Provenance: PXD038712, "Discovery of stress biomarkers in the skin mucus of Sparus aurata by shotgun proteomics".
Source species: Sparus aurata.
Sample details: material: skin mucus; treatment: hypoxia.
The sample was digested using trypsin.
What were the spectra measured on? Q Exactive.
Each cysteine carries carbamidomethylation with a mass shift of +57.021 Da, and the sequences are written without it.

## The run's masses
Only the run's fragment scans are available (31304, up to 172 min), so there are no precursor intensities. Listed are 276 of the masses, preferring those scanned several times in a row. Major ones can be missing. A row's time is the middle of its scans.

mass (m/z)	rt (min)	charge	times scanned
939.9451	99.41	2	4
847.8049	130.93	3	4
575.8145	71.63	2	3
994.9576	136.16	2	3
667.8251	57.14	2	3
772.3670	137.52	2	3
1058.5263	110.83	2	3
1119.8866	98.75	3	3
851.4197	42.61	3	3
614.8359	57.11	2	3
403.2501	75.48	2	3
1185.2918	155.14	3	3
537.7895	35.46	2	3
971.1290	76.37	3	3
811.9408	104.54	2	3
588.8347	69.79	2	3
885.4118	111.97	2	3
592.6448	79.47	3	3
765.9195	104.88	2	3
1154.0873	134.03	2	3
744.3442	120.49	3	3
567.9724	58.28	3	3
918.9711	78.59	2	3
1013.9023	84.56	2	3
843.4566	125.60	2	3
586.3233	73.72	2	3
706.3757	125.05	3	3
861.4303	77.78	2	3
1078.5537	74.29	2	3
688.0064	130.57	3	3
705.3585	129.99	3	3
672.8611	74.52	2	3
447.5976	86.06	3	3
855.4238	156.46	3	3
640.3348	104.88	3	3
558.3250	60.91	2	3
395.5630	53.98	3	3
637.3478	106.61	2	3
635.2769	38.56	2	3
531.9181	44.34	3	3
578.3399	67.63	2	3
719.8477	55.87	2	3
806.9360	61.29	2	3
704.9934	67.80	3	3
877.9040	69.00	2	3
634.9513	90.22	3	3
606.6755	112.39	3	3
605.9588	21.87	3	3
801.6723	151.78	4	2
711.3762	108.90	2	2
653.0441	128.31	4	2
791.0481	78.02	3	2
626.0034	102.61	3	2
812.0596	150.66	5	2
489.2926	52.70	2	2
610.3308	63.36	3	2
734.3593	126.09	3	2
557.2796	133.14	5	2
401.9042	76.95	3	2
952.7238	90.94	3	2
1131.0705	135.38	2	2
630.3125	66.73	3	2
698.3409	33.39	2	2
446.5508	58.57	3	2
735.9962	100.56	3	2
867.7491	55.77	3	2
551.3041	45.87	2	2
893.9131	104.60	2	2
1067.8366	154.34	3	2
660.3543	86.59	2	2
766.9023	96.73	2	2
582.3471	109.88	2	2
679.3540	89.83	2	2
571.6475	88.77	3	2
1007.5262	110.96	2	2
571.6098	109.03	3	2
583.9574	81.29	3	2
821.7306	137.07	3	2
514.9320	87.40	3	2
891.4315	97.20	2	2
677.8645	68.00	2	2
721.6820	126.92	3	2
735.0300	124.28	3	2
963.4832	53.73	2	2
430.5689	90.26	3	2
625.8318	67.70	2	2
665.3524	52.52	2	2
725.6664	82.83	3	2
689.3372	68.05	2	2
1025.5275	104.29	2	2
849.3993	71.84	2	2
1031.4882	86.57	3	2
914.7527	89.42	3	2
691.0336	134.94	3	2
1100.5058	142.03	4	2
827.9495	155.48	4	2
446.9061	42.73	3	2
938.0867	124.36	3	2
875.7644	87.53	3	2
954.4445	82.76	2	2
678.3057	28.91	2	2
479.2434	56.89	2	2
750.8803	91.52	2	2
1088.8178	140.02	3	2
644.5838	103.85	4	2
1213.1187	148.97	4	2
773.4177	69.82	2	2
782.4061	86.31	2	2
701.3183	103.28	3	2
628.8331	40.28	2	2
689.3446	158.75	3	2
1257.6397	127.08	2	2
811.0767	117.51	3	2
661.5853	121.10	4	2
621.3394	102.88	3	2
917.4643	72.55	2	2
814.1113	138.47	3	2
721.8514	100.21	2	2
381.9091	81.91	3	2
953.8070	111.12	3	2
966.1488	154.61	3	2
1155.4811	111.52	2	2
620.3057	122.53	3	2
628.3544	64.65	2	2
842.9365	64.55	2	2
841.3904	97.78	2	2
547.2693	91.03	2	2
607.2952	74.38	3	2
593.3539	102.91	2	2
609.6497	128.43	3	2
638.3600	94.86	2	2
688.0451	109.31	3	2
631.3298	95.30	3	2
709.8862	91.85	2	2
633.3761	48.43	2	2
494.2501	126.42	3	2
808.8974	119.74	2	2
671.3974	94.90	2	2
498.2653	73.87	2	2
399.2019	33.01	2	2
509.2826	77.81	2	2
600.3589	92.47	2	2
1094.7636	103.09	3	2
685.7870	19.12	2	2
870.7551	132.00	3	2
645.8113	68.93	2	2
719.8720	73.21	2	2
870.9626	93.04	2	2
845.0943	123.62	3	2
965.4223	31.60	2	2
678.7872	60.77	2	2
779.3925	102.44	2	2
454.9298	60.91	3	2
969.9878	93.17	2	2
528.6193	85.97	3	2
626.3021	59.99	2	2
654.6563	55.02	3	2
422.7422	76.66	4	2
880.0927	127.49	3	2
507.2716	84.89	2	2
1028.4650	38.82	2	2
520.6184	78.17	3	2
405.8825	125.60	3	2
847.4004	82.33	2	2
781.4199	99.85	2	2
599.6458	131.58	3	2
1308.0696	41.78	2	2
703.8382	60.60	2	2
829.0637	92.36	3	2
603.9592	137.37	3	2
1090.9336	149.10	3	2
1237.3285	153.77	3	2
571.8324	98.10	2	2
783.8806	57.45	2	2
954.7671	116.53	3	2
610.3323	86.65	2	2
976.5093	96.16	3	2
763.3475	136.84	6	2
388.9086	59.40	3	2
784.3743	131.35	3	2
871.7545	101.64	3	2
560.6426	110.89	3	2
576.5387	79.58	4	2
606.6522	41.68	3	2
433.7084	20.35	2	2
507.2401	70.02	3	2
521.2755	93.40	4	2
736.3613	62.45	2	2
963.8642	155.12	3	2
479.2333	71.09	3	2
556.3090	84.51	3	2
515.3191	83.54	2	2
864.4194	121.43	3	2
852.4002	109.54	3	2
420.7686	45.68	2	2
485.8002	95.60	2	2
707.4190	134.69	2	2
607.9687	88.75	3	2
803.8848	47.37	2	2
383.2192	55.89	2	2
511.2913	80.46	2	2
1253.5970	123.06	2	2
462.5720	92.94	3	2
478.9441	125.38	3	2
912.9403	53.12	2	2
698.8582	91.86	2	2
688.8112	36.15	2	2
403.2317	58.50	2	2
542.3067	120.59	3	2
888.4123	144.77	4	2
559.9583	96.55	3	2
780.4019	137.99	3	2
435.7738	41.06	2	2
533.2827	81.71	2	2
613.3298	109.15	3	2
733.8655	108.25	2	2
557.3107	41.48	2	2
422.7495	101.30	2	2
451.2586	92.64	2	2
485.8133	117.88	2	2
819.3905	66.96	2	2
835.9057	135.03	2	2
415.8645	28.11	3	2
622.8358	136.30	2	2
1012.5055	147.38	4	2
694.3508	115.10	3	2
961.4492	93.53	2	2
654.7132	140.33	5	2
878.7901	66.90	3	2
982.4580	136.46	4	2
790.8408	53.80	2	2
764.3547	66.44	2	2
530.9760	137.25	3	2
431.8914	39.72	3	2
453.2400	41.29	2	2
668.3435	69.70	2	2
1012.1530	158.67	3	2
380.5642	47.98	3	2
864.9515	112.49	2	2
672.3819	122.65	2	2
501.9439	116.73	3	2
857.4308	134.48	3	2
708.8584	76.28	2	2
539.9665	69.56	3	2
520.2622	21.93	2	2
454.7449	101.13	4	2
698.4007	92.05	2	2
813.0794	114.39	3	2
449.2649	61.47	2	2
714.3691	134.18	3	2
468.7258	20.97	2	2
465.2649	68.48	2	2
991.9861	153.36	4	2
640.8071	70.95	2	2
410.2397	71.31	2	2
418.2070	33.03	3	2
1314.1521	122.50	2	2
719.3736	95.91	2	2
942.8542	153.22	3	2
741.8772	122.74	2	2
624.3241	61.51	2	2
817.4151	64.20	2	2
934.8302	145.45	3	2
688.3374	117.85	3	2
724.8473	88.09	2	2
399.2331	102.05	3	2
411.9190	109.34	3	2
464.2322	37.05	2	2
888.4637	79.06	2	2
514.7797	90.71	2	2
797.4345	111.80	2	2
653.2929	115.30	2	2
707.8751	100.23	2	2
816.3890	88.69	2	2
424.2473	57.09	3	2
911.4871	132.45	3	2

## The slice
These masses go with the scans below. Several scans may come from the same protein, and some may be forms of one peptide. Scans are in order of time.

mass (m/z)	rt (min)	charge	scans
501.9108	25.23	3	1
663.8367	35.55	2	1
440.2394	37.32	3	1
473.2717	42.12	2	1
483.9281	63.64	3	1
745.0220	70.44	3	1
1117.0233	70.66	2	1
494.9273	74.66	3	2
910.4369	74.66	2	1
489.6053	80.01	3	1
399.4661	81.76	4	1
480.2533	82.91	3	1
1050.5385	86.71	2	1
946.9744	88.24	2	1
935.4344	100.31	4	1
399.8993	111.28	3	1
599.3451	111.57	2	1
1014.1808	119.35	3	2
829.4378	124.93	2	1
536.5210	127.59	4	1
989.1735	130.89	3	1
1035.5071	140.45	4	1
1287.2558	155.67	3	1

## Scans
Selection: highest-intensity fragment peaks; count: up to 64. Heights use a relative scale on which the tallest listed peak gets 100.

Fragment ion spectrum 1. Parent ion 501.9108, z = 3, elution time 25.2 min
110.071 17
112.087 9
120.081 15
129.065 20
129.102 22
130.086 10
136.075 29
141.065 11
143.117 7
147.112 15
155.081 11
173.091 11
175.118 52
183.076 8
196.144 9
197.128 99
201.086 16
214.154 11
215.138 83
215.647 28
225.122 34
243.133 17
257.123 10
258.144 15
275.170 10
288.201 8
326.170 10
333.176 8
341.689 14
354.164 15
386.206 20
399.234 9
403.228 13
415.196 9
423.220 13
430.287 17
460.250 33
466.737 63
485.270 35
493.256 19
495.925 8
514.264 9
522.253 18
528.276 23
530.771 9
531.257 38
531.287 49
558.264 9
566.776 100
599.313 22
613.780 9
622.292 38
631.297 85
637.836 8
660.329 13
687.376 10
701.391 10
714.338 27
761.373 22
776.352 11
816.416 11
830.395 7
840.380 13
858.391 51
Peak identities: 175.12 -> y1 +R, 430.29 -> y3 +VR, 215.65 -> y3(2+), 341.69 -> y5(2+) +HD, 423.22 -> y6(2+) +Y, 466.74 -> y7(2+) +S, 531.26 -> y8(2+) +E, 566.78 -> y9(2+) +A, 631.30 -> y10(2+) +E, 243.13 -> b2 +EL, 333.18 -> y5-NH3(2+), 522.25 -> y8-H2O(2+), 558.26 -> y9-NH3(2+), 622.29 -> y10-H2O(2+), 225.12 -> b2-H2O, 354.16 -> b3-H2O, 215.14 -> a2, 173.09 -> int EA-CO, 183.08 -> int EA-H2O, 201.09 -> int EA, 110.07 -> H immonium, 112.09 -> R-NH3 immonium, 136.08 -> Y immonium
Proposed peptides:
#1 ELEAESYHDVRR (prob. 0.99)
Protein: Spectrin beta chain (SPTBN2, A0A671YL93)

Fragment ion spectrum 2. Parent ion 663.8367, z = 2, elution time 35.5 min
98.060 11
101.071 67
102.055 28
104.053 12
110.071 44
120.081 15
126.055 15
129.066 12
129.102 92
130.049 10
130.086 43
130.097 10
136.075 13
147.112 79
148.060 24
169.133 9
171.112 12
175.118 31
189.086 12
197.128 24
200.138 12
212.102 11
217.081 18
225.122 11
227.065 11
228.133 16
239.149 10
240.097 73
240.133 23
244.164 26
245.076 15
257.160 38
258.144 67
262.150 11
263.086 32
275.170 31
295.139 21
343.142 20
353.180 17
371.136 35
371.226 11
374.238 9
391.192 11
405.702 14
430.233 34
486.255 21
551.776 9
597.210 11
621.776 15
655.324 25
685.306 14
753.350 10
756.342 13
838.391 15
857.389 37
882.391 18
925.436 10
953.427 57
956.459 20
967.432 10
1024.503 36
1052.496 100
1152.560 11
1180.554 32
Peak identities: 147.11 -> y1 +K, 275.17 -> y2 +Q, 374.24 -> y3 +V, 430.23 -> y7(2+), 551.78 -> y9(2+) +QD, 225.12 -> b2 +(pyro)-QL, 353.18 -> b3 +Q, 753.35 -> b6 +DER, 882.39 -> b7 +E, 953.43 -> b8 +A, 1052.50 -> b9 +V, 1180.55 -> b10 +Q, 129.10 -> y1-H2O, 130.09 -> y1-NH3, 257.16 -> y2-H2O, 258.14 -> y2-NH3, 197.13 -> a2, 925.44 -> a8, 1024.50 -> a9, 1152.56 -> a10, 655.32 -> precursor-NH3(2+), 101.07 -> Q immonium, 102.06 -> E immonium
Proposed peptides:
#1 (pyro)-QLQDEREAVQK (prob. 0.99)
Protein: Spectrin beta chain (SPTBN2, A0A671YL93)

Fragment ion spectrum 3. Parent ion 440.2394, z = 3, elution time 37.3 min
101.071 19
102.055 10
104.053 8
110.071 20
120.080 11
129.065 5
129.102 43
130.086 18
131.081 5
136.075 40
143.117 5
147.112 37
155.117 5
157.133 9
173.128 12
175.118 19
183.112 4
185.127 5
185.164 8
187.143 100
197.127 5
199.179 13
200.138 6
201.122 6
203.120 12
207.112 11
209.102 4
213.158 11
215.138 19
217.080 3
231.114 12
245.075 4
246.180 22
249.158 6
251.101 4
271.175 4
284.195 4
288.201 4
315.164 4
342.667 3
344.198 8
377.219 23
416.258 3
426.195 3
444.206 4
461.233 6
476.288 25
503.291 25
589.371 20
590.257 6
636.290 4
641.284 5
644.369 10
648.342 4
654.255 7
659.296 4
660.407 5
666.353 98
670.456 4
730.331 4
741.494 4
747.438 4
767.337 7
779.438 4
Peak identities: 147.11 -> y1 +K, 246.18 -> y2 +V, 377.22 -> y3 +M, 476.29 -> y4 +V, 589.37 -> y5 +L, 660.41 -> y6 +A, 747.44 -> y7 +S, 200.14 -> b2 +AK, 315.16 -> b3 +D, 444.21 -> b4 +E, 659.30 -> b6 +QS, 730.33 -> b7 +A, 129.10 -> y1-H2O, 130.09 -> y1-NH3, 183.11 -> b2-NH3, 426.20 -> b4-H2O, 641.28 -> b6-H2O, 284.20 -> int ALV, 344.20 -> int LVM, 101.07 -> Q immonium, 102.06 -> E immonium, 104.05 -> M immonium
Proposed peptides:
#1 AKDEQSALVMVK (prob. 0.99)
Protein: Spectrin beta chain (SPTBN2, A0A671YL93)

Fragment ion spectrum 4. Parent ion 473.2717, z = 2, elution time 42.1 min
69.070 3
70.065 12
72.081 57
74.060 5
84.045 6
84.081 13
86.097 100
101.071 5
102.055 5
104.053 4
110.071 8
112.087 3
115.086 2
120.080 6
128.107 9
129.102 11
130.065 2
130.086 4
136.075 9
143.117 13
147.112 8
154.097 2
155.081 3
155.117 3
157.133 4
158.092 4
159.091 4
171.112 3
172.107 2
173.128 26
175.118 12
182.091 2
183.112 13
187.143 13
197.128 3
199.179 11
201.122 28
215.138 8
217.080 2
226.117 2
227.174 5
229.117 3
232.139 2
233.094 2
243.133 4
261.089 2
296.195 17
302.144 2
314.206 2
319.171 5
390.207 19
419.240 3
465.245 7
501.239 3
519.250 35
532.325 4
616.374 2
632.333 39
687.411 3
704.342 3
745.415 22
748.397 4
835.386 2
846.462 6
Peak identities: 175.12 -> y1 +R, 232.14 -> y2 +G, 319.17 -> y3 +S, 390.21 -> y4 +A, 519.25 -> y5 +E, 632.33 -> y6 +L, 745.42 -> y7 +I, 846.46 -> y8 +T, 201.12 -> b2 +VT, 314.21 -> b3 +I, 158.09 -> y1-NH3, 302.14 -> y3-NH3, 501.24 -> y5-H2O, 183.11 -> b2-H2O, 296.20 -> b3-H2O, 173.13 -> a2, 187.14 -> int TI-CO, 197.13 -> int TI-H2O, 199.18 -> int IL-CO, 215.14 -> int TI, 227.17 -> int IL, 243.13 -> int LE, 72.08 -> V immonium, 74.06 -> T immonium, 84.05 -> E-H2O immonium, 86.10 -> L/I immonium, 102.06 -> E immonium, 112.09 -> R-NH3 immonium
Proposed peptides:
#1 VTILEASGR (prob. 0.98)
Protein: Amine oxidase (LOC115589981, A0A671U7Z9)

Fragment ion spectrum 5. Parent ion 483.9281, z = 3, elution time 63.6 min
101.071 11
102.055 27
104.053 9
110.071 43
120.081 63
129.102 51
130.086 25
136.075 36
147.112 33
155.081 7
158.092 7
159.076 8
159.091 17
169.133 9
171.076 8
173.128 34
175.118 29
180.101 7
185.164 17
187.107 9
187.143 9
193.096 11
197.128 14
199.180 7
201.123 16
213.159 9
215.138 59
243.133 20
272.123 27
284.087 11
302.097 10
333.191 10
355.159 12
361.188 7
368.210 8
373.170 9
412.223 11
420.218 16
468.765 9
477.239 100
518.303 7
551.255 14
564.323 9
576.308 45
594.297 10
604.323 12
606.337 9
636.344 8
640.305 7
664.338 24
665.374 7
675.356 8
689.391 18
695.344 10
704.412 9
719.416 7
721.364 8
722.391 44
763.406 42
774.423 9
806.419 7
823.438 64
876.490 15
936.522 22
Peak identities: 147.11 -> y1 +K, 564.32 -> y4 +FNR, 665.37 -> y5 +T, 333.19 -> y5(2+), 722.39 -> y6 +G, 823.44 -> y7 +T, 412.22 -> y7(2+), 936.52 -> y8 +L, 468.77 -> y8(2+), 518.30 -> y9(2+) +V, 604.32 -> y11(2+) +GD, 243.13 -> b2 +LE, 129.10 -> y1-H2O, 130.09 -> y1-NH3, 806.42 -> y7-NH3, 215.14 -> a2, 272.12 -> int GDV, 284.09 -> int EGD-H2O, 302.10 -> int EGD, 102.06 -> E immonium, 120.08 -> F immonium
Proposed peptides:
#1 LEGDVLTGTFNRK (prob. 0.99)
Protein: Cellular retinoic acid-binding protein 1 (FABP2, A0A671WDA2)
Further peaks fit a co-eluting peptide: GQIHDIVLVGGSTR, charge 3, m/z 484.60; its peaks: 175.12 -> y1, 420.22 -> y4, 477.24 -> y5, 551.26 -> b5, 576.31 -> y6, 664.34 -> b6, 689.39 -> y7, 763.41 -> b7, 876.49 -> b8

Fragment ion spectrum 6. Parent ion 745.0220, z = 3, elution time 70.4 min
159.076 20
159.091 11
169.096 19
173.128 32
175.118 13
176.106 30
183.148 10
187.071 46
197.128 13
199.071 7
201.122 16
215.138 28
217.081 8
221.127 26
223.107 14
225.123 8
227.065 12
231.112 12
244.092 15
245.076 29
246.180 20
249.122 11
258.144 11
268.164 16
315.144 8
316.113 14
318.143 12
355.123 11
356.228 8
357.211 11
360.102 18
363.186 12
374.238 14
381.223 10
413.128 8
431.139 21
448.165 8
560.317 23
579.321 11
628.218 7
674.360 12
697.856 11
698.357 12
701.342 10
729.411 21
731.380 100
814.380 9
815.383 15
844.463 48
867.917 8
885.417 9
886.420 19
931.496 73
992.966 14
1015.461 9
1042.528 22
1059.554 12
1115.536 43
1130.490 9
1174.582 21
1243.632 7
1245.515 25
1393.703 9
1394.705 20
Peak identities: 363.19 -> y3 +SEK, 729.41 -> y7, 1115.54 -> y10 +PCE, 1243.63 -> y11 +K, 867.92 -> y15(2+), 992.97 -> y17(2+) +SY, 249.12 -> b2 +FT, 258.14 -> y2-H2O, 231.11 -> b2-H2O, 318.14 -> b3-H2O, 221.13 -> a2
Proposed peptides:
#1 FTSYEQAYKPCEPGLVSEK (prob. 0.90)
Protein: Spectrin beta chain (SPTBN2, A0A671YL93)

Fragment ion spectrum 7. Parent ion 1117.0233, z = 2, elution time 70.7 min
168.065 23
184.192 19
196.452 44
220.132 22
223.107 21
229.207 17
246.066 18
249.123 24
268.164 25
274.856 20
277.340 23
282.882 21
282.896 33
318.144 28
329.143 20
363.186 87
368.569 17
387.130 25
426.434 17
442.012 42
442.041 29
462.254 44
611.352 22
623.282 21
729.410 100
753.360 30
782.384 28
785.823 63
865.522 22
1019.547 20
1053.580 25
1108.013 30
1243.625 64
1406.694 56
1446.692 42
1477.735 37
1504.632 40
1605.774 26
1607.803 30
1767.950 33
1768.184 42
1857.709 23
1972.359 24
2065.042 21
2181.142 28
Same neutral mass as scan 6, at another charge and at about the same time. Shared peaks include scan 6's b2, y3, y7 and y11.
Peak identities: 363.19 -> y3 +SEK, 462.25 -> y4 +V, 729.41 -> y7 +PGL, 1243.63 -> y11, 1406.69 -> y12 +Y, 1477.74 -> y13 +A, 1605.77 -> y14 +Q, 249.12 -> b2 +FT, 1504.63 -> b12, 318.14 -> b3-H2O, 1108.01 -> precursor-H2O(2+), 268.16 -> int PGL, 329.14 -> int EQA, 387.13 -> int PCE
Proposed peptides:
#1 FTSYEQAYKPCEPGLVSEK (prob. 0.90)
Protein: Spectrin beta chain (SPTBN2, A0A671YL93)

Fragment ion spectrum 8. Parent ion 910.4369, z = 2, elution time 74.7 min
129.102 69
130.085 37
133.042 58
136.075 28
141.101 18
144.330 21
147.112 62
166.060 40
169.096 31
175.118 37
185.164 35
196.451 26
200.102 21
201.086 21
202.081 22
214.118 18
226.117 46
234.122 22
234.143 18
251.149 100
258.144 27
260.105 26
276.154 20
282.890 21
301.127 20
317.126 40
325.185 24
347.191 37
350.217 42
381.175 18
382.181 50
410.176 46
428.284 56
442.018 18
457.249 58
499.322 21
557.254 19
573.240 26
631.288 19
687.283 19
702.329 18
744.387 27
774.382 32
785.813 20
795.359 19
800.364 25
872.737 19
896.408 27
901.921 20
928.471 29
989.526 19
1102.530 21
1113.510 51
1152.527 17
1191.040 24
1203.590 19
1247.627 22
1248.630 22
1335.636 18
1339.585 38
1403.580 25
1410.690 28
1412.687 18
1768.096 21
Peak identities: 147.11 -> y1 +K, 276.15 -> y2 +E, 347.19 -> y3 +A, 1247.63 -> y11, 1410.69 -> y12 +Y, 774.38 -> y13(2+) +H, 202.08 -> b2 +SN, 410.18 -> b4 +AH, 573.24 -> b5 +Y, 687.28 -> b6 +N, 800.36 -> b7 +L, 1113.51 -> b10 +QNA, 557.25 -> b10(2+), 129.10 -> y1-H2O, 130.09 -> y1-NH3, 258.14 -> y2-H2O, 382.18 -> a4, 901.92 -> precursor-NH3(2+), 136.08 -> Y immonium, 1248.63 -> y11 iso1
Proposed peptides:
#1 SNAHYNLQNAFNVAEK (prob. 0.99)
Protein: Spectrin beta chain (SPTBN2, A0A671YL93)

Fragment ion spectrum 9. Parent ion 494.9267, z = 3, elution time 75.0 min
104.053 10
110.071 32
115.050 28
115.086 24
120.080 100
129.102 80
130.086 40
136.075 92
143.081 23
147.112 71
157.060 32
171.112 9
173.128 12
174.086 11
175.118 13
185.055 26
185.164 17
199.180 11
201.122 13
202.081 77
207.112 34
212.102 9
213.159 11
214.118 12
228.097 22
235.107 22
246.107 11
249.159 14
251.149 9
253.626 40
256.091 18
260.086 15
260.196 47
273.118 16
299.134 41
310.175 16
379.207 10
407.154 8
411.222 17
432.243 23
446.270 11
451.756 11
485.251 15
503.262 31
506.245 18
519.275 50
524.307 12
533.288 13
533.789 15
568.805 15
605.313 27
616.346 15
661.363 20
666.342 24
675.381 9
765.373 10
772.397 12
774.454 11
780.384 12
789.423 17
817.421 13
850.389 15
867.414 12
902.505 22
Peak identities: 147.11 -> y1 +K, 260.20 -> y2 +I, 432.24 -> y4 +GD, 519.28 -> y5 +S, 666.34 -> y6 +F, 780.38 -> y7 +N, 867.41 -> y8 +S, 503.26 -> b5, 616.35 -> b6 +I, 817.42 -> b8 +SN, 129.10 -> y1-H2O, 130.09 -> y1-NH3, 850.39 -> y8-NH3, 485.25 -> b5-H2O, 789.42 -> a8, 260.09 -> int SGD, 407.15 -> int FSGD, 104.05 -> M immonium, 120.08 -> F immonium
Proposed peptides:
#1 KVGMSISNFSGDIK (prob. 0.90)
Protein: Plastin-3 (LOC115568982, A0A671WPF7)

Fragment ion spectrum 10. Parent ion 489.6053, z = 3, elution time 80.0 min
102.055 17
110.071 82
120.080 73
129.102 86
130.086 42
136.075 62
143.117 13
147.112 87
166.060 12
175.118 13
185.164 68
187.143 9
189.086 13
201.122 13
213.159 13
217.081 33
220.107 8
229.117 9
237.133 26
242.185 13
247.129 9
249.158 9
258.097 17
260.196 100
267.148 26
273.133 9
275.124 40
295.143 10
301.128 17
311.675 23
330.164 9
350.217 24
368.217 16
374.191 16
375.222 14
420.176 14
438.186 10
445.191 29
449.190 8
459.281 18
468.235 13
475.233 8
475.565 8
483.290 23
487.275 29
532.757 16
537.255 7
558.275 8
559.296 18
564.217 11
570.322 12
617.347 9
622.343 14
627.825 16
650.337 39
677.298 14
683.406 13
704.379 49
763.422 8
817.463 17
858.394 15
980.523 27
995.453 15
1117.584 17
Peak identities: 147.11 -> y1 +K, 260.20 -> y2 +I, 375.22 -> y3 +D, 617.35 -> y5 +EL, 704.38 -> y6 +S, 817.46 -> y7 +I, 980.52 -> y8 +Y, 1117.58 -> y9 +H, 559.30 -> y9(2+), 627.83 -> y10(2+) +H, 213.16 -> b2 +IV, 350.22 -> b3 +H, 487.28 -> b4 +H, 650.34 -> b5 +Y, 763.42 -> b6 +I, 129.10 -> y1-H2O, 130.09 -> y1-NH3, 242.19 -> y2-H2O, 185.16 -> a2, 459.28 -> a4, 622.34 -> a5, 189.09 -> int SE-CO, 201.12 -> int IS, 217.08 -> int SE, 229.12 -> int LD, 237.13 -> int VH, 247.13 -> int HH-CO, 273.13 -> int HY-CO, 275.12 -> int HH, 301.13 -> int HY, 330.16 -> int ISE, 374.19 -> int VHH, 438.19 -> int HHY, 445.19 -> int SELD, 537.26 -> int VHHY, 102.06 -> E immonium, 110.07 -> H immonium, 136.08 -> Y immonium
Proposed peptides:
#1 IVHHYISELDIK (prob. 0.99)
Protein: Amine oxidase (LOC115589981, A0A671U7Z9)

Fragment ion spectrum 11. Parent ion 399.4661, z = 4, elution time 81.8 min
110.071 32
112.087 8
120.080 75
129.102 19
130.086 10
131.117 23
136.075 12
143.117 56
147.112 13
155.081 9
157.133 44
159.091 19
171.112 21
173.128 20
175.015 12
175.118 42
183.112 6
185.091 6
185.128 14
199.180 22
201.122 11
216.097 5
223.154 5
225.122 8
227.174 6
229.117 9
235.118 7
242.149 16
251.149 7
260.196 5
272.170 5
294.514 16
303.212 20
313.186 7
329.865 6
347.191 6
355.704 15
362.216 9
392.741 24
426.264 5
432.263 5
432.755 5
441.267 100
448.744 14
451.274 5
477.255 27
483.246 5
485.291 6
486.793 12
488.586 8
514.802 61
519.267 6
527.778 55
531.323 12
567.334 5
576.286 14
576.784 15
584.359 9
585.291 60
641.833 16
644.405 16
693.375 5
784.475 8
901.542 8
Peak identities: 175.12 -> y1 +R, 355.70 -> y5(2+), 448.74 -> y6(2+) +W, 477.26 -> y7(2+) +G, 527.78 -> y8(2+) +T, 585.29 -> y9(2+) +D, 641.83 -> y10(2+) +L, 242.15 -> b2 +LQ, 313.19 -> b3 +A, 426.26 -> b4 +L, 693.38 -> y5-NH3, 347.19 -> y5-NH3(2+), 519.27 -> y8-NH3(2+), 225.12 -> b2-NH3, 110.07 -> H immonium, 112.09 -> R-NH3 immonium, 159.09 -> W immonium
Proposed peptides:
#1 LQALDTGWHELRR (prob. 0.99)
Protein: Spectrin beta chain (SPTBN2, A0A671YL93)

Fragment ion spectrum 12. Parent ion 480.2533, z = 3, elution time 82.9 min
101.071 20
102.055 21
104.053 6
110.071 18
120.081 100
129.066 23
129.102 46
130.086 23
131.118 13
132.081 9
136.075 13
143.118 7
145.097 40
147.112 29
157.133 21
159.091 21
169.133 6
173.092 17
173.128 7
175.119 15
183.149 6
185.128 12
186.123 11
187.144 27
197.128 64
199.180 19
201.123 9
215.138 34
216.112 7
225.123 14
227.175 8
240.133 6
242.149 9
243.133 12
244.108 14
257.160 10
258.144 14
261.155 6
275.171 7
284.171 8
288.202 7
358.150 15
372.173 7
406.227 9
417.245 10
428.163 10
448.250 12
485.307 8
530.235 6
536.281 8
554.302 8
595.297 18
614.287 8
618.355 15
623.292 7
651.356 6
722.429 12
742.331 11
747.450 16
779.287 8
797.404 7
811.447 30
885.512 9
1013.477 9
Peak identities: 175.12 -> y1 +R, 288.20 -> y2 +L, 417.25 -> y3 +E, 554.30 -> y4 +H, 797.40 -> y6 +GW, 1013.48 -> y8 +DT, 242.15 -> b2 +LQ, 225.12 -> b2-NH3, 101.07 -> Q immonium, 102.06 -> E immonium, 110.07 -> H immonium, 159.09 -> W immonium
Proposed peptides:
#1 LQALDTGWHELR (prob. 0.90)
Protein: Spectrin beta chain (SPTBN2, A0A671YL93)

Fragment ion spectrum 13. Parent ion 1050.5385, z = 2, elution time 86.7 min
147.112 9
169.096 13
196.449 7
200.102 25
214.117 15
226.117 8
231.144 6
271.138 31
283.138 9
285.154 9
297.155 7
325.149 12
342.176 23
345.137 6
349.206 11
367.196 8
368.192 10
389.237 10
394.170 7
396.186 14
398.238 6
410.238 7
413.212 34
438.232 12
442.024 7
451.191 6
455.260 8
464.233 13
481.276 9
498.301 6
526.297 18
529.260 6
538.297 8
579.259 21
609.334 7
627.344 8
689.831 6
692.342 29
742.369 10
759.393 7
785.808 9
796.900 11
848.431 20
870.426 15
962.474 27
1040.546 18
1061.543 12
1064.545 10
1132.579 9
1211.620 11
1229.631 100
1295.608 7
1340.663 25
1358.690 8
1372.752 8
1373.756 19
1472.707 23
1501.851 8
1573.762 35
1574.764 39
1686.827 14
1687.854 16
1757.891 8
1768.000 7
Peak identities: 147.11 -> y1 +K, 349.21 -> y3 +TT, 464.23 -> y4 +D, 579.26 -> y5 +D, 692.34 -> y6 +I, 848.43 -> y8 +GV, 962.47 -> y9 +N, 1061.54 -> y10 +V, 1132.58 -> y11 +A, 1229.63 -> y12 +P, 1472.71 -> y14 +DQ, 1573.76 -> y15 +T, 1757.89 -> y17 +AL, 214.12 -> b3 +AAA, 342.18 -> b4 +Q, 413.21 -> b5 +A, 526.30 -> b6 +L, 627.34 -> b7 +T, 742.37 -> b8 +D, 870.43 -> b9 +Q, 1211.62 -> y12-H2O, 1340.66 -> y13-NH3, 325.15 -> b4-NH3, 396.19 -> b5-NH3, 609.33 -> b7-H2O, 498.30 -> a6, 169.10 -> int PA, 200.10 -> int AQ, 226.12 -> int QP, 271.14 -> int AAQ, 285.15 -> int AVN, 297.16 -> int QPA, 345.14 -> int TDQ, 538.30 -> int PAVNGV, 1574.76 -> y15 iso1
Proposed peptides:
#1 AAAQALTDQPAVNGVIDDTTK as its M+1 isotope (prob. 0.90)
Protein: a variant or close relative of Dihydrolipoyllysine-residue succinyltransferase component of 2-oxoglutarate dehydrogenase complex, mitochondrial (DLST, A0A671U1B9)

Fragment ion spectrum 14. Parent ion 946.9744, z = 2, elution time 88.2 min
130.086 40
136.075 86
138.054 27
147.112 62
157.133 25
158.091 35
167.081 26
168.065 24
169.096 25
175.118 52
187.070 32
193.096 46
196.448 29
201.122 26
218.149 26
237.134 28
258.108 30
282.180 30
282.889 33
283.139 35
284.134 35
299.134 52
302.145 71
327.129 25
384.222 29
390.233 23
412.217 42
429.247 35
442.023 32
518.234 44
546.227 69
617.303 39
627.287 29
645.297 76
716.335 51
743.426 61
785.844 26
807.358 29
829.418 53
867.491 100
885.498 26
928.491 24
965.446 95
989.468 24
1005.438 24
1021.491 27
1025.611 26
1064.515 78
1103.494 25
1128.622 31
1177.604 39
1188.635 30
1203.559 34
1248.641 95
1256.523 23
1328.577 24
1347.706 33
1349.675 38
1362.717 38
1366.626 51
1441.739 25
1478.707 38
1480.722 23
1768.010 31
Peak identities: 147.11 -> y1 +K, 218.15 -> y2 +A, 390.23 -> y4 +TA, 965.45 -> y11, 1064.52 -> y12 +V, 1177.60 -> y13 +I, 1248.64 -> y14 +A, 1347.71 -> y15 +V, 546.23 -> b5, 645.30 -> b6 +V, 716.34 -> b7 +A, 829.42 -> b8 +I, 928.49 -> b9 +V, 130.09 -> y1-NH3, 201.12 -> y2-NH3, 627.29 -> b6-H2O, 518.23 -> a5, 617.30 -> a6, 136.08 -> Y immonium
Proposed peptides:
#1 GTSYHVAIVGAGMAGMTAAK (prob. 0.90)
Protein: Amine oxidase (LOC115589981, A0A671U7Z9)

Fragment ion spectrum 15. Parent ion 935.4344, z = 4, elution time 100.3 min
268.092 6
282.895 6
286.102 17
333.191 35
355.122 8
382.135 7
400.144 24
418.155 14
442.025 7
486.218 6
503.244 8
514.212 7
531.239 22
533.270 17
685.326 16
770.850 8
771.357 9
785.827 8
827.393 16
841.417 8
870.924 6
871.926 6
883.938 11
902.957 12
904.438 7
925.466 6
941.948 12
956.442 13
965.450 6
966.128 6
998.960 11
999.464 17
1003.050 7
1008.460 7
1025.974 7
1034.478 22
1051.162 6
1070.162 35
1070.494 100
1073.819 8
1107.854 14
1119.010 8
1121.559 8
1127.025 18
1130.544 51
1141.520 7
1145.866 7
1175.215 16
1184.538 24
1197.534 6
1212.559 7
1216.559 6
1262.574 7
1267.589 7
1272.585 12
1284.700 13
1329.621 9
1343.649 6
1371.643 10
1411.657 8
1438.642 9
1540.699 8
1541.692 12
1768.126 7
Peak identities: 333.19 -> y2 +WK, 533.27 -> y4 +AE, 904.44 -> y8, 1130.54 -> y10 +PE, 1267.59 -> y11 +H, 1411.66 -> y13 +SG, 1540.70 -> y14 +E, 770.85 -> y14(2+), 827.39 -> y15(2+) +I, 883.94 -> y16(2+) +L, 998.96 -> y18(2+) +DD, 1034.48 -> y19(2+) +A, 1127.03 -> y21(2+) +GQ, 1184.54 -> y22(2+) +N(deam), 1262.57 -> y24(2+) +GV, 965.45 -> y27(3+) +RVD, 1008.46 -> y28(3+) +E, 1051.16 -> y29(3+) +Q, 1070.16 -> y30(3+) +G, 1107.85 -> y31(3+) +I, 1145.87 -> y32(3+) +N, 418.16 -> b4, 531.24 -> b5 +I, 1272.59 -> b12, 1371.64 -> b13 +V, 1025.97 -> y19-NH3(2+), 286.10 -> b3-H2O, 400.14 -> b4-H2O, 514.21 -> b5-NH3, 1197.53 -> b11-H2O, 503.24 -> a5, 1343.65 -> a13, 771.36 -> y14(2+) iso1, 999.46 -> y18(2+) iso1, 1070.49 -> y30(3+) iso1, 1541.69 -> y14 iso1
Proposed peptides:
#1 DTSNIGQERVDGVN(deam)GQADDLIESGHPENASVAEWK (prob. 0.95)
Protein: Spectrin beta chain (SPTBN2, A0A671YL93)

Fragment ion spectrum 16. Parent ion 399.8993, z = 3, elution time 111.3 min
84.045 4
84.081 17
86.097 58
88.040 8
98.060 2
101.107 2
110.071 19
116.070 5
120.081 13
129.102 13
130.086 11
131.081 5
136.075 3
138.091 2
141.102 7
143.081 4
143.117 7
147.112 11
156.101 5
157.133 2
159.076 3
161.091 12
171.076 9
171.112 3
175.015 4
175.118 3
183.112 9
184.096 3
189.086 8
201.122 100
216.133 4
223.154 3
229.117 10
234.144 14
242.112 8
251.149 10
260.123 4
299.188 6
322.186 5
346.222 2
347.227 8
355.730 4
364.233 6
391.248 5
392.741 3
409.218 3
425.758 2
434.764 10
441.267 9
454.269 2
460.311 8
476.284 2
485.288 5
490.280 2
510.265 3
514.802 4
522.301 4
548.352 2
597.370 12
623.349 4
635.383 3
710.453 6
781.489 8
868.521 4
Peak identities: 147.11 -> y1 +K, 234.14 -> y2 +S, 347.23 -> y3 +L, 460.31 -> y4 +L, 597.37 -> y5 +H, 299.19 -> y5(2+), 710.45 -> y6 +L, 355.73 -> y6(2+), 781.49 -> y7 +A, 391.25 -> y7(2+), 868.52 -> y8 +S, 434.76 -> y8(2+), 485.29 -> y9(2+) +T, 229.12 -> b2 +DL, 129.10 -> y1-H2O, 130.09 -> y1-NH3, 216.13 -> y2-H2O, 425.76 -> y8-H2O(2+), 476.28 -> y9-H2O(2+), 88.04 -> a1, 201.12 -> a2, 131.08 -> int SA-CO, 159.08 -> int SA, 161.09 -> int TS-CO, 171.08 -> int TS-H2O, 189.09 -> int TS, 223.15 -> int LH-CO, 242.11 -> int TSA-H2O, 251.15 -> int LH, 260.12 -> int TSA, 322.19 -> int ALH, 364.23 -> int LHL, 409.22 -> int SALH, 84.08 -> K-NH3 immonium, 86.10 -> L/I immonium, 101.11 -> K immonium, 110.07 -> H immonium
Proposed peptides:
#1 DLTSALHLLSK (prob. 0.99)
Protein: Spectrin beta chain (SPTBN2, A0A671YL93)

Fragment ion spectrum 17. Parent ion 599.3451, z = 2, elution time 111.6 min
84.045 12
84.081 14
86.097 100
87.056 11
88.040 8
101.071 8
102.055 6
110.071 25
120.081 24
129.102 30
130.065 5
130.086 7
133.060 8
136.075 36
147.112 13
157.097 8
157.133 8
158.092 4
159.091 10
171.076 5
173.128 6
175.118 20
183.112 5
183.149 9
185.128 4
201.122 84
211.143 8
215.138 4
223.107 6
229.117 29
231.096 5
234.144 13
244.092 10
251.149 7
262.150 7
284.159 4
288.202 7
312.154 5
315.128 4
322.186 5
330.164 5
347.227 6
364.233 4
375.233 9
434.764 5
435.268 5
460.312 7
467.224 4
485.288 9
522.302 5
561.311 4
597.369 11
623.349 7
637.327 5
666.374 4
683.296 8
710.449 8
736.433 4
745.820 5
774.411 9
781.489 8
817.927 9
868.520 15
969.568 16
The same neutral mass as scan 16, at another charge and at about the same time. The peaks in common include scan 16's y3, y4, y5, y6, y7, y8, y8(2+) and y9(2+).
Peak identities: 147.11 -> y1 +K, 234.14 -> y2 +S, 347.23 -> y3 +L, 460.31 -> y4 +L, 597.37 -> y5 +H, 710.45 -> y6 +L, 781.49 -> y7 +A, 868.52 -> y8 +S, 434.76 -> y8(2+), 969.57 -> y9 +T, 485.29 -> y9(2+), 229.12 -> b2 +DL, 330.16 -> b3 +T, 129.10 -> y1-H2O, 130.09 -> y1-NH3, 312.15 -> b3-H2O, 88.04 -> a1, 201.12 -> a2, 157.13 -> int AL-CO, 185.13 -> int AL, 215.14 -> int LT, 251.15 -> int LH, 322.19 -> int ALH, 364.23 -> int LHL, 435.27 -> int ALHL, 84.08 -> K-NH3 immonium, 86.10 -> L/I immonium, 110.07 -> H immonium
Proposed peptides:
#1 DLTSALHLLSK (prob. 0.99)
Protein: Spectrin beta chain (SPTBN2, A0A671YL93)

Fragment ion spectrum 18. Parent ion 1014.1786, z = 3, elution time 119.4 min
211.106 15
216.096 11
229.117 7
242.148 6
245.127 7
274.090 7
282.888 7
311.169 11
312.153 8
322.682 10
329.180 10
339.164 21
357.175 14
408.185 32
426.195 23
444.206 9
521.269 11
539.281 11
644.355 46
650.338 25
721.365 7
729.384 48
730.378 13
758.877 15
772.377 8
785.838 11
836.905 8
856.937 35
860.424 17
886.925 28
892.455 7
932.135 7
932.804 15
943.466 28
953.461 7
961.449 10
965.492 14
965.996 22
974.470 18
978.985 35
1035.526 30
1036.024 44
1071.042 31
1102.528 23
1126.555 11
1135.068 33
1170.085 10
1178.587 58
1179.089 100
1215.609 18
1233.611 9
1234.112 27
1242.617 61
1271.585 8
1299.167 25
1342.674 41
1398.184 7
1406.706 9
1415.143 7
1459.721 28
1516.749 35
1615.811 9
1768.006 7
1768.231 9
Peak identities: 644.36 -> y5, 322.68 -> y5(2+), 650.34 -> y12(2+), 886.93 -> y16(2+), 943.47 -> y17(2+) +L, 978.99 -> y18(2+) +A, 1035.53 -> y19(2+) +L, 1071.04 -> y20(2+) +A, 1135.07 -> y21(2+) +Q, 1178.59 -> y22(2+) +S, 1242.62 -> y23(2+) +Q, 1299.17 -> y24(2+) +L, 1342.67 -> y25(2+) +S, 1406.71 -> y26(2+) +Q, 229.12 -> b2 +EV, 357.18 -> b3 +Q, 444.21 -> b4 +S, 772.38 -> b7 +LQS, 1126.56 -> y21-NH3(2+), 1170.09 -> y22-NH3(2+), 1233.61 -> y23-H2O(2+), 1234.11 -> y23-NH3(2+), 1398.18 -> y26-NH3(2+), 211.11 -> b2-H2O, 339.16 -> b3-H2O, 426.20 -> b4-H2O, 539.28 -> b5-H2O, 953.46 -> b9-H2O, 329.18 -> a3, 216.10 -> int QS, 242.15 -> int LQ, 1036.02 -> y19(2+) iso1, 1179.09 -> y22(2+) iso1
Proposed peptides:
#1 EVQSLQSQALALTQEDAGLAEVDGQQRR (prob. 0.90)
Protein: Spectrin beta chain (SPTBN2, A0A671YL93)

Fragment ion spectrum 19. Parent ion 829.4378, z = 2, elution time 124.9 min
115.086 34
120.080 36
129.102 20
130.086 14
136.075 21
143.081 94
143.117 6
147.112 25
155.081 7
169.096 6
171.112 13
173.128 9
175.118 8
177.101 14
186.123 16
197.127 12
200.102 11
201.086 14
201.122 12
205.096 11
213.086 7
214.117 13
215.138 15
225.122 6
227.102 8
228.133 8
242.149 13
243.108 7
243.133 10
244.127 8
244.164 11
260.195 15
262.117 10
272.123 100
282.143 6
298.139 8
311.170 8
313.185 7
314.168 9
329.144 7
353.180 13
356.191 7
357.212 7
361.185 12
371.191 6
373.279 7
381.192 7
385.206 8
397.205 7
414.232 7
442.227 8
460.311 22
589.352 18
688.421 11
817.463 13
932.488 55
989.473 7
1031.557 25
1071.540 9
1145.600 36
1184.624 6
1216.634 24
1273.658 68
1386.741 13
Peak identities: 147.11 -> y1 +K, 260.20 -> y2 +I, 373.28 -> y3 +L, 460.31 -> y4 +S, 589.35 -> y5 +E, 688.42 -> y6 +V, 817.46 -> y7 +E, 932.49 -> y8 +D, 1031.56 -> y9 +V, 1145.60 -> y10 +N, 1216.63 -> y11 +A, 1273.66 -> y12 +G, 1386.74 -> y13 +L, 143.08 -> b2 +AA, 272.12 -> b3 +E, 385.21 -> b4 +L, 442.23 -> b5 +G, 129.10 -> y1-H2O, 130.09 -> y1-NH3, 115.09 -> a2, 244.13 -> a3, 357.21 -> a4, 414.23 -> a5, 143.12 -> int LG-CO, 171.11 -> int LG, 173.13 -> int SL-CO, 186.12 -> int NV-CO, 201.09 -> int AE, 201.12 -> int SL, 214.12 -> int NV, 215.14 -> int EL-CO, 225.12 -> int EL-H2O, 242.15 -> int LGA, 243.11 -> int GAN, 243.13 -> int EL, 314.17 -> int AEL, 329.14 -> int NVD, 356.19 -> int LGAN, 371.19 -> int AELG
Proposed peptides:
#1 AAELGANVDEVESLIK (prob. 0.99)
Protein: Spectrin beta chain (SPTBN2, A0A671YL93)

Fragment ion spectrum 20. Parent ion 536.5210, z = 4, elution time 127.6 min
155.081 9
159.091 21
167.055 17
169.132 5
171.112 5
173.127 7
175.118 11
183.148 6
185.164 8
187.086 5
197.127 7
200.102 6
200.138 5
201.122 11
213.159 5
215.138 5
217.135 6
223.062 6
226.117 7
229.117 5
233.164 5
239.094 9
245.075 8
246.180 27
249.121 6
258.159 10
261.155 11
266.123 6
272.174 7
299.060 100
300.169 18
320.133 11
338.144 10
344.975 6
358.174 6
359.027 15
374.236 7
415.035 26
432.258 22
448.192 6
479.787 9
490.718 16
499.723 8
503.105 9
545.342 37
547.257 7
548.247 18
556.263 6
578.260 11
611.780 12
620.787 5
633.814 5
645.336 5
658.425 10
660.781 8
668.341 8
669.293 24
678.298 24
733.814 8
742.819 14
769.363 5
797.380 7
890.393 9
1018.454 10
Peak identities: 246.18 -> y2 +VK, 432.26 -> y3 +W, 545.34 -> y4 +L, 658.43 -> y5 +I, 338.14 -> b3 +EAH, 499.72 -> b8(2+), 556.26 -> b9(2+) +L, 620.79 -> b10(2+) +E, 678.30 -> b11(2+) +D, 742.82 -> b12(2+) +E, 320.13 -> b3-H2O, 448.19 -> b4-H2O, 490.72 -> b8-H2O(2+), 547.26 -> b9-H2O(2+), 611.78 -> b10-H2O(2+), 669.29 -> b11-H2O(2+), 733.81 -> b12-H2O(2+), 159.09 -> W immonium
Proposed peptides:
#1 EAHQFNRDLEDEILWVK as its M+1 isotope (prob. 0.99)
Protein: Spectrin beta chain (SPTBN2, A0A671YL93)

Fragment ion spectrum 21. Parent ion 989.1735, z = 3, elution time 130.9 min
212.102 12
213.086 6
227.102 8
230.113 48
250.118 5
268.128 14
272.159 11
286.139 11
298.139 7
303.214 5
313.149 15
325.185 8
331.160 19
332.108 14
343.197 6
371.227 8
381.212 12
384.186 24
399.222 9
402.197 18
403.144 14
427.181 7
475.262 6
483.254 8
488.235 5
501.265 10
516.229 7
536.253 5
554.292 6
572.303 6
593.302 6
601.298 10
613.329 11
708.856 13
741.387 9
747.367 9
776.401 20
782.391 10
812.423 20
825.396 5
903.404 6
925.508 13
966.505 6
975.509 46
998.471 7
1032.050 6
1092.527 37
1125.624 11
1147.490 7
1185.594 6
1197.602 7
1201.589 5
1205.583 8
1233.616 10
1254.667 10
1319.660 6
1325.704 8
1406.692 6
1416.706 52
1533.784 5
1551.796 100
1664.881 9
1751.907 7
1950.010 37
Peak identities: 613.33 -> y5, 741.39 -> y6 +Q, 812.42 -> y7 +A, 925.51 -> y8 +L, 1125.62 -> y10 +SL, 1254.67 -> y11 +E, 1325.70 -> y12 +A, 1551.80 -> y14 +PE, 776.40 -> y14(2+), 1664.88 -> y15 +L, 1751.91 -> y16 +S, 1950.01 -> y18 +PT, 975.51 -> y18(2+), 1032.05 -> y19(2+) +I, 1197.60 -> y22(2+) +SED, 230.11 -> b2 +TQ, 331.16 -> b3 +T, 402.20 -> b4 +A, 501.27 -> b5 +V, 572.30 -> b6 +A, 903.40 -> b9 +SED, 1533.78 -> y14-H2O, 966.51 -> y18-H2O(2+), 212.10 -> b2-H2O, 213.09 -> b2-NH3, 313.15 -> b3-H2O, 384.19 -> b4-H2O, 483.25 -> b5-H2O, 554.29 -> b6-H2O, 998.47 -> b10-H2O, 227.10 -> int PE, 268.13 -> int PTS-H2O, 272.16 -> int TAV, 286.14 -> int PTS, 298.14 -> int PEA, 332.11 -> int SED, 343.20 -> int TAVA, 399.22 -> int IPTS, 403.14 -> int ASED, 427.18 -> int PEAE
Proposed peptides:
#1 TQTAVASEDIPTSLPEAESLLAQHESIK (prob. 0.99)
Protein: Spectrin beta chain (SPTBN2, A0A671YL93)

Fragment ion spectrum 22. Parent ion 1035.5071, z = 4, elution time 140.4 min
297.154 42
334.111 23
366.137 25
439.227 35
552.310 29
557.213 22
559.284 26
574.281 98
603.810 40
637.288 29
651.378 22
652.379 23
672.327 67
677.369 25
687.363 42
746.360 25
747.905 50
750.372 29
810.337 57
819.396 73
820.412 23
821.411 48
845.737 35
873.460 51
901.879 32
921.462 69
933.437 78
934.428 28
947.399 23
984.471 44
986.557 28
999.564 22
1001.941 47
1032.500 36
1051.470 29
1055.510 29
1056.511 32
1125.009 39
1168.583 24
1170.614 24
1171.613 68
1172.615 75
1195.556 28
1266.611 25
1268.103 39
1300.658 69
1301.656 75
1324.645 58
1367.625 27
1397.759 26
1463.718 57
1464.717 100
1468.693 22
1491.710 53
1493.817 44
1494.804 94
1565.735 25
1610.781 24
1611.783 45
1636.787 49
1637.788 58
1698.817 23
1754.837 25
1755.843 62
Peak identities: 672.33 -> y6, 819.40 -> y7 +F, 933.44 -> y8 +N, 1032.50 -> y9 +V, 1195.56 -> y10 +Y, 1266.61 -> y11 +A, 1491.71 -> y13 +PQ, 746.36 -> y13(2+), 1698.82 -> y30(2+), 1268.10 -> b22(2+), 845.74 -> b22(3+), 1324.65 -> b23(2+) +L, 1463.72 -> b26-H2O(2+), 297.15 -> int PQA, 559.28 -> int PQAYV
Proposed peptides:
#1 EIEEEIQSHHPLIDSLHEQAQALPQAYVNFPEVDGR (prob. 0.90)
Protein: Spectrin beta chain (SPTBN2, A0A671YL93)

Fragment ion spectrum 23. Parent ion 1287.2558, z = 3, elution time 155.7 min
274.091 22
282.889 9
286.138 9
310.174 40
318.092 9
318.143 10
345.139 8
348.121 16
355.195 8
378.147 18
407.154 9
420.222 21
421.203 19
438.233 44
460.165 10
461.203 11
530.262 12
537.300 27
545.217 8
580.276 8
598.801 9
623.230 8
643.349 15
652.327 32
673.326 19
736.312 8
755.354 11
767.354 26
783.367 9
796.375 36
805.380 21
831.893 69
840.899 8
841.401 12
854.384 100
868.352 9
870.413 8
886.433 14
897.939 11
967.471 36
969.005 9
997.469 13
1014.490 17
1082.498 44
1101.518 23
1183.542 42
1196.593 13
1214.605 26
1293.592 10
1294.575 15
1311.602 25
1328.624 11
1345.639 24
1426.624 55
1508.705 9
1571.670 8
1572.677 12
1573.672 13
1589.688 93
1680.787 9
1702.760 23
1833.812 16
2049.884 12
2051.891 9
Peak identities: 310.17 -> y2 +YK, 438.23 -> y3 +Q, 537.30 -> y4 +V, 652.33 -> y5 +D, 767.35 -> y6 +D, 854.38 -> y7 +S, 967.47 -> y8 +I, 1082.50 -> y9 +D, 1183.54 -> y10 +T, 1311.60 -> y11 +Q, 1426.62 -> y12 +D, 1589.69 -> y13 +Y, 1702.76 -> y14 +I, 530.26 -> b5, 643.35 -> b6 +L, 886.43 -> b8 +NE, 1014.49 -> b9 +Q, 1101.52 -> b10 +S, 1214.61 -> b11 +L, 1345.64 -> b12 +M, 1508.71 -> b13 +Y, 1680.79 -> b15 +TA, 420.22 -> y3-H2O, 421.20 -> y3-NH3, 1293.59 -> y11-H2O, 1294.58 -> y11-NH3, 1571.67 -> y13-H2O, 997.47 -> b9-NH3, 1196.59 -> b11-H2O, 1328.62 -> b12-NH3, 286.14 -> int IGD, 318.09 -> int SDD, 345.14 -> int EQS, 407.15 -> int YDQ, 460.17 -> int DQTD, 1572.68 -> y13-H2O iso1, 1573.67 -> y13-H2O iso2
Proposed peptides:
#1 MIGDLLNEQSLMYTALSEM(ox)IYDQTDISDDVQYK as its M+1 isotope (prob. 0.98)
Protein: Amine oxidase (LOC115589981, A0A671U7Z9)

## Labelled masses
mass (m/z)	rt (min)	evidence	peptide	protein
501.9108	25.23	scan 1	ELEAESYHDVRR	SPTBN2
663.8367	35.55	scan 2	(pyro)-QLQDEREAVQK	SPTBN2
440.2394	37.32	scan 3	AKDEQSALVMVK	SPTBN2
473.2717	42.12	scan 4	VTILEASGR	Amine oxidase (A0A671U7Z9)
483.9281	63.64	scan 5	LEGDVLTGTFNRK	FABP2
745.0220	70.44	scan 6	FTSYEQAYKPCEPGLVSEK	SPTBN2
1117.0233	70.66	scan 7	FTSYEQAYKPCEPGLVSEK	SPTBN2
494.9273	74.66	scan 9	KVGMSISNFSGDIK	Plastin-3 (A0A671WPF7)
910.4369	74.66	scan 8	SNAHYNLQNAFNVAEK	SPTBN2
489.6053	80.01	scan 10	IVHHYISELDIK	Amine oxidase (A0A671U7Z9)
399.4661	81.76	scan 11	LQALDTGWHELRR	SPTBN2
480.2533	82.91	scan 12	LQALDTGWHELR	SPTBN2
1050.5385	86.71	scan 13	AAAQALTDQPAVNGVIDDTTK as its M+1 isotope	a variant or close relative of DLST
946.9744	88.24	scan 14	GTSYHVAIVGAGMAGMTAAK	Amine oxidase (A0A671U7Z9)
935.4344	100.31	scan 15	DTSNIGQERVDGVN(deam)GQADDLIESGHPENASVAEWK	SPTBN2
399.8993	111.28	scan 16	DLTSALHLLSK	SPTBN2
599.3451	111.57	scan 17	DLTSALHLLSK	SPTBN2
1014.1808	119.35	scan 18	EVQSLQSQALALTQEDAGLAEVDGQQRR	SPTBN2
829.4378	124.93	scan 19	AAELGANVDEVESLIK	SPTBN2
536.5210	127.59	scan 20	EAHQFNRDLEDEILWVK as its M+1 isotope	SPTBN2
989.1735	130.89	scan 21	TQTAVASEDIPTSLPEAESLLAQHESIK	SPTBN2
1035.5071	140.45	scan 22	EIEEEIQSHHPLIDSLHEQAQALPQAYVNFPEVDGR	SPTBN2
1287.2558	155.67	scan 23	MIGDLLNEQSLMYTALSEM(ox)IYDQTDISDDVQYK as its M+1 isotope	Amine oxidase (A0A671U7Z9)

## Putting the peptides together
- Scans 1, 2, 3, 6, 7, 8, 11, 12, 15, 16, 17, 18, 19, 20, 21 and 22: 14 peptides of Spectrin beta chain (SPTBN2, A0A671YL93). These scans cover residues 33-43, 214-229, 473-484, 580-598, 655-665, 774-809, 1067-1094, 1130-1142, 1421-1448, 1472-1488, 1606-1617, 1731-1765 and 2027-2042 of its 2360 residues.
- Scans 4, 10, 14 and 23: 4 peptides of Amine oxidase (LOC115589981, A0A671U7Z9). These scans cover residues 72-91, 100-108, 138-149 and 243-275 of its 542 residues.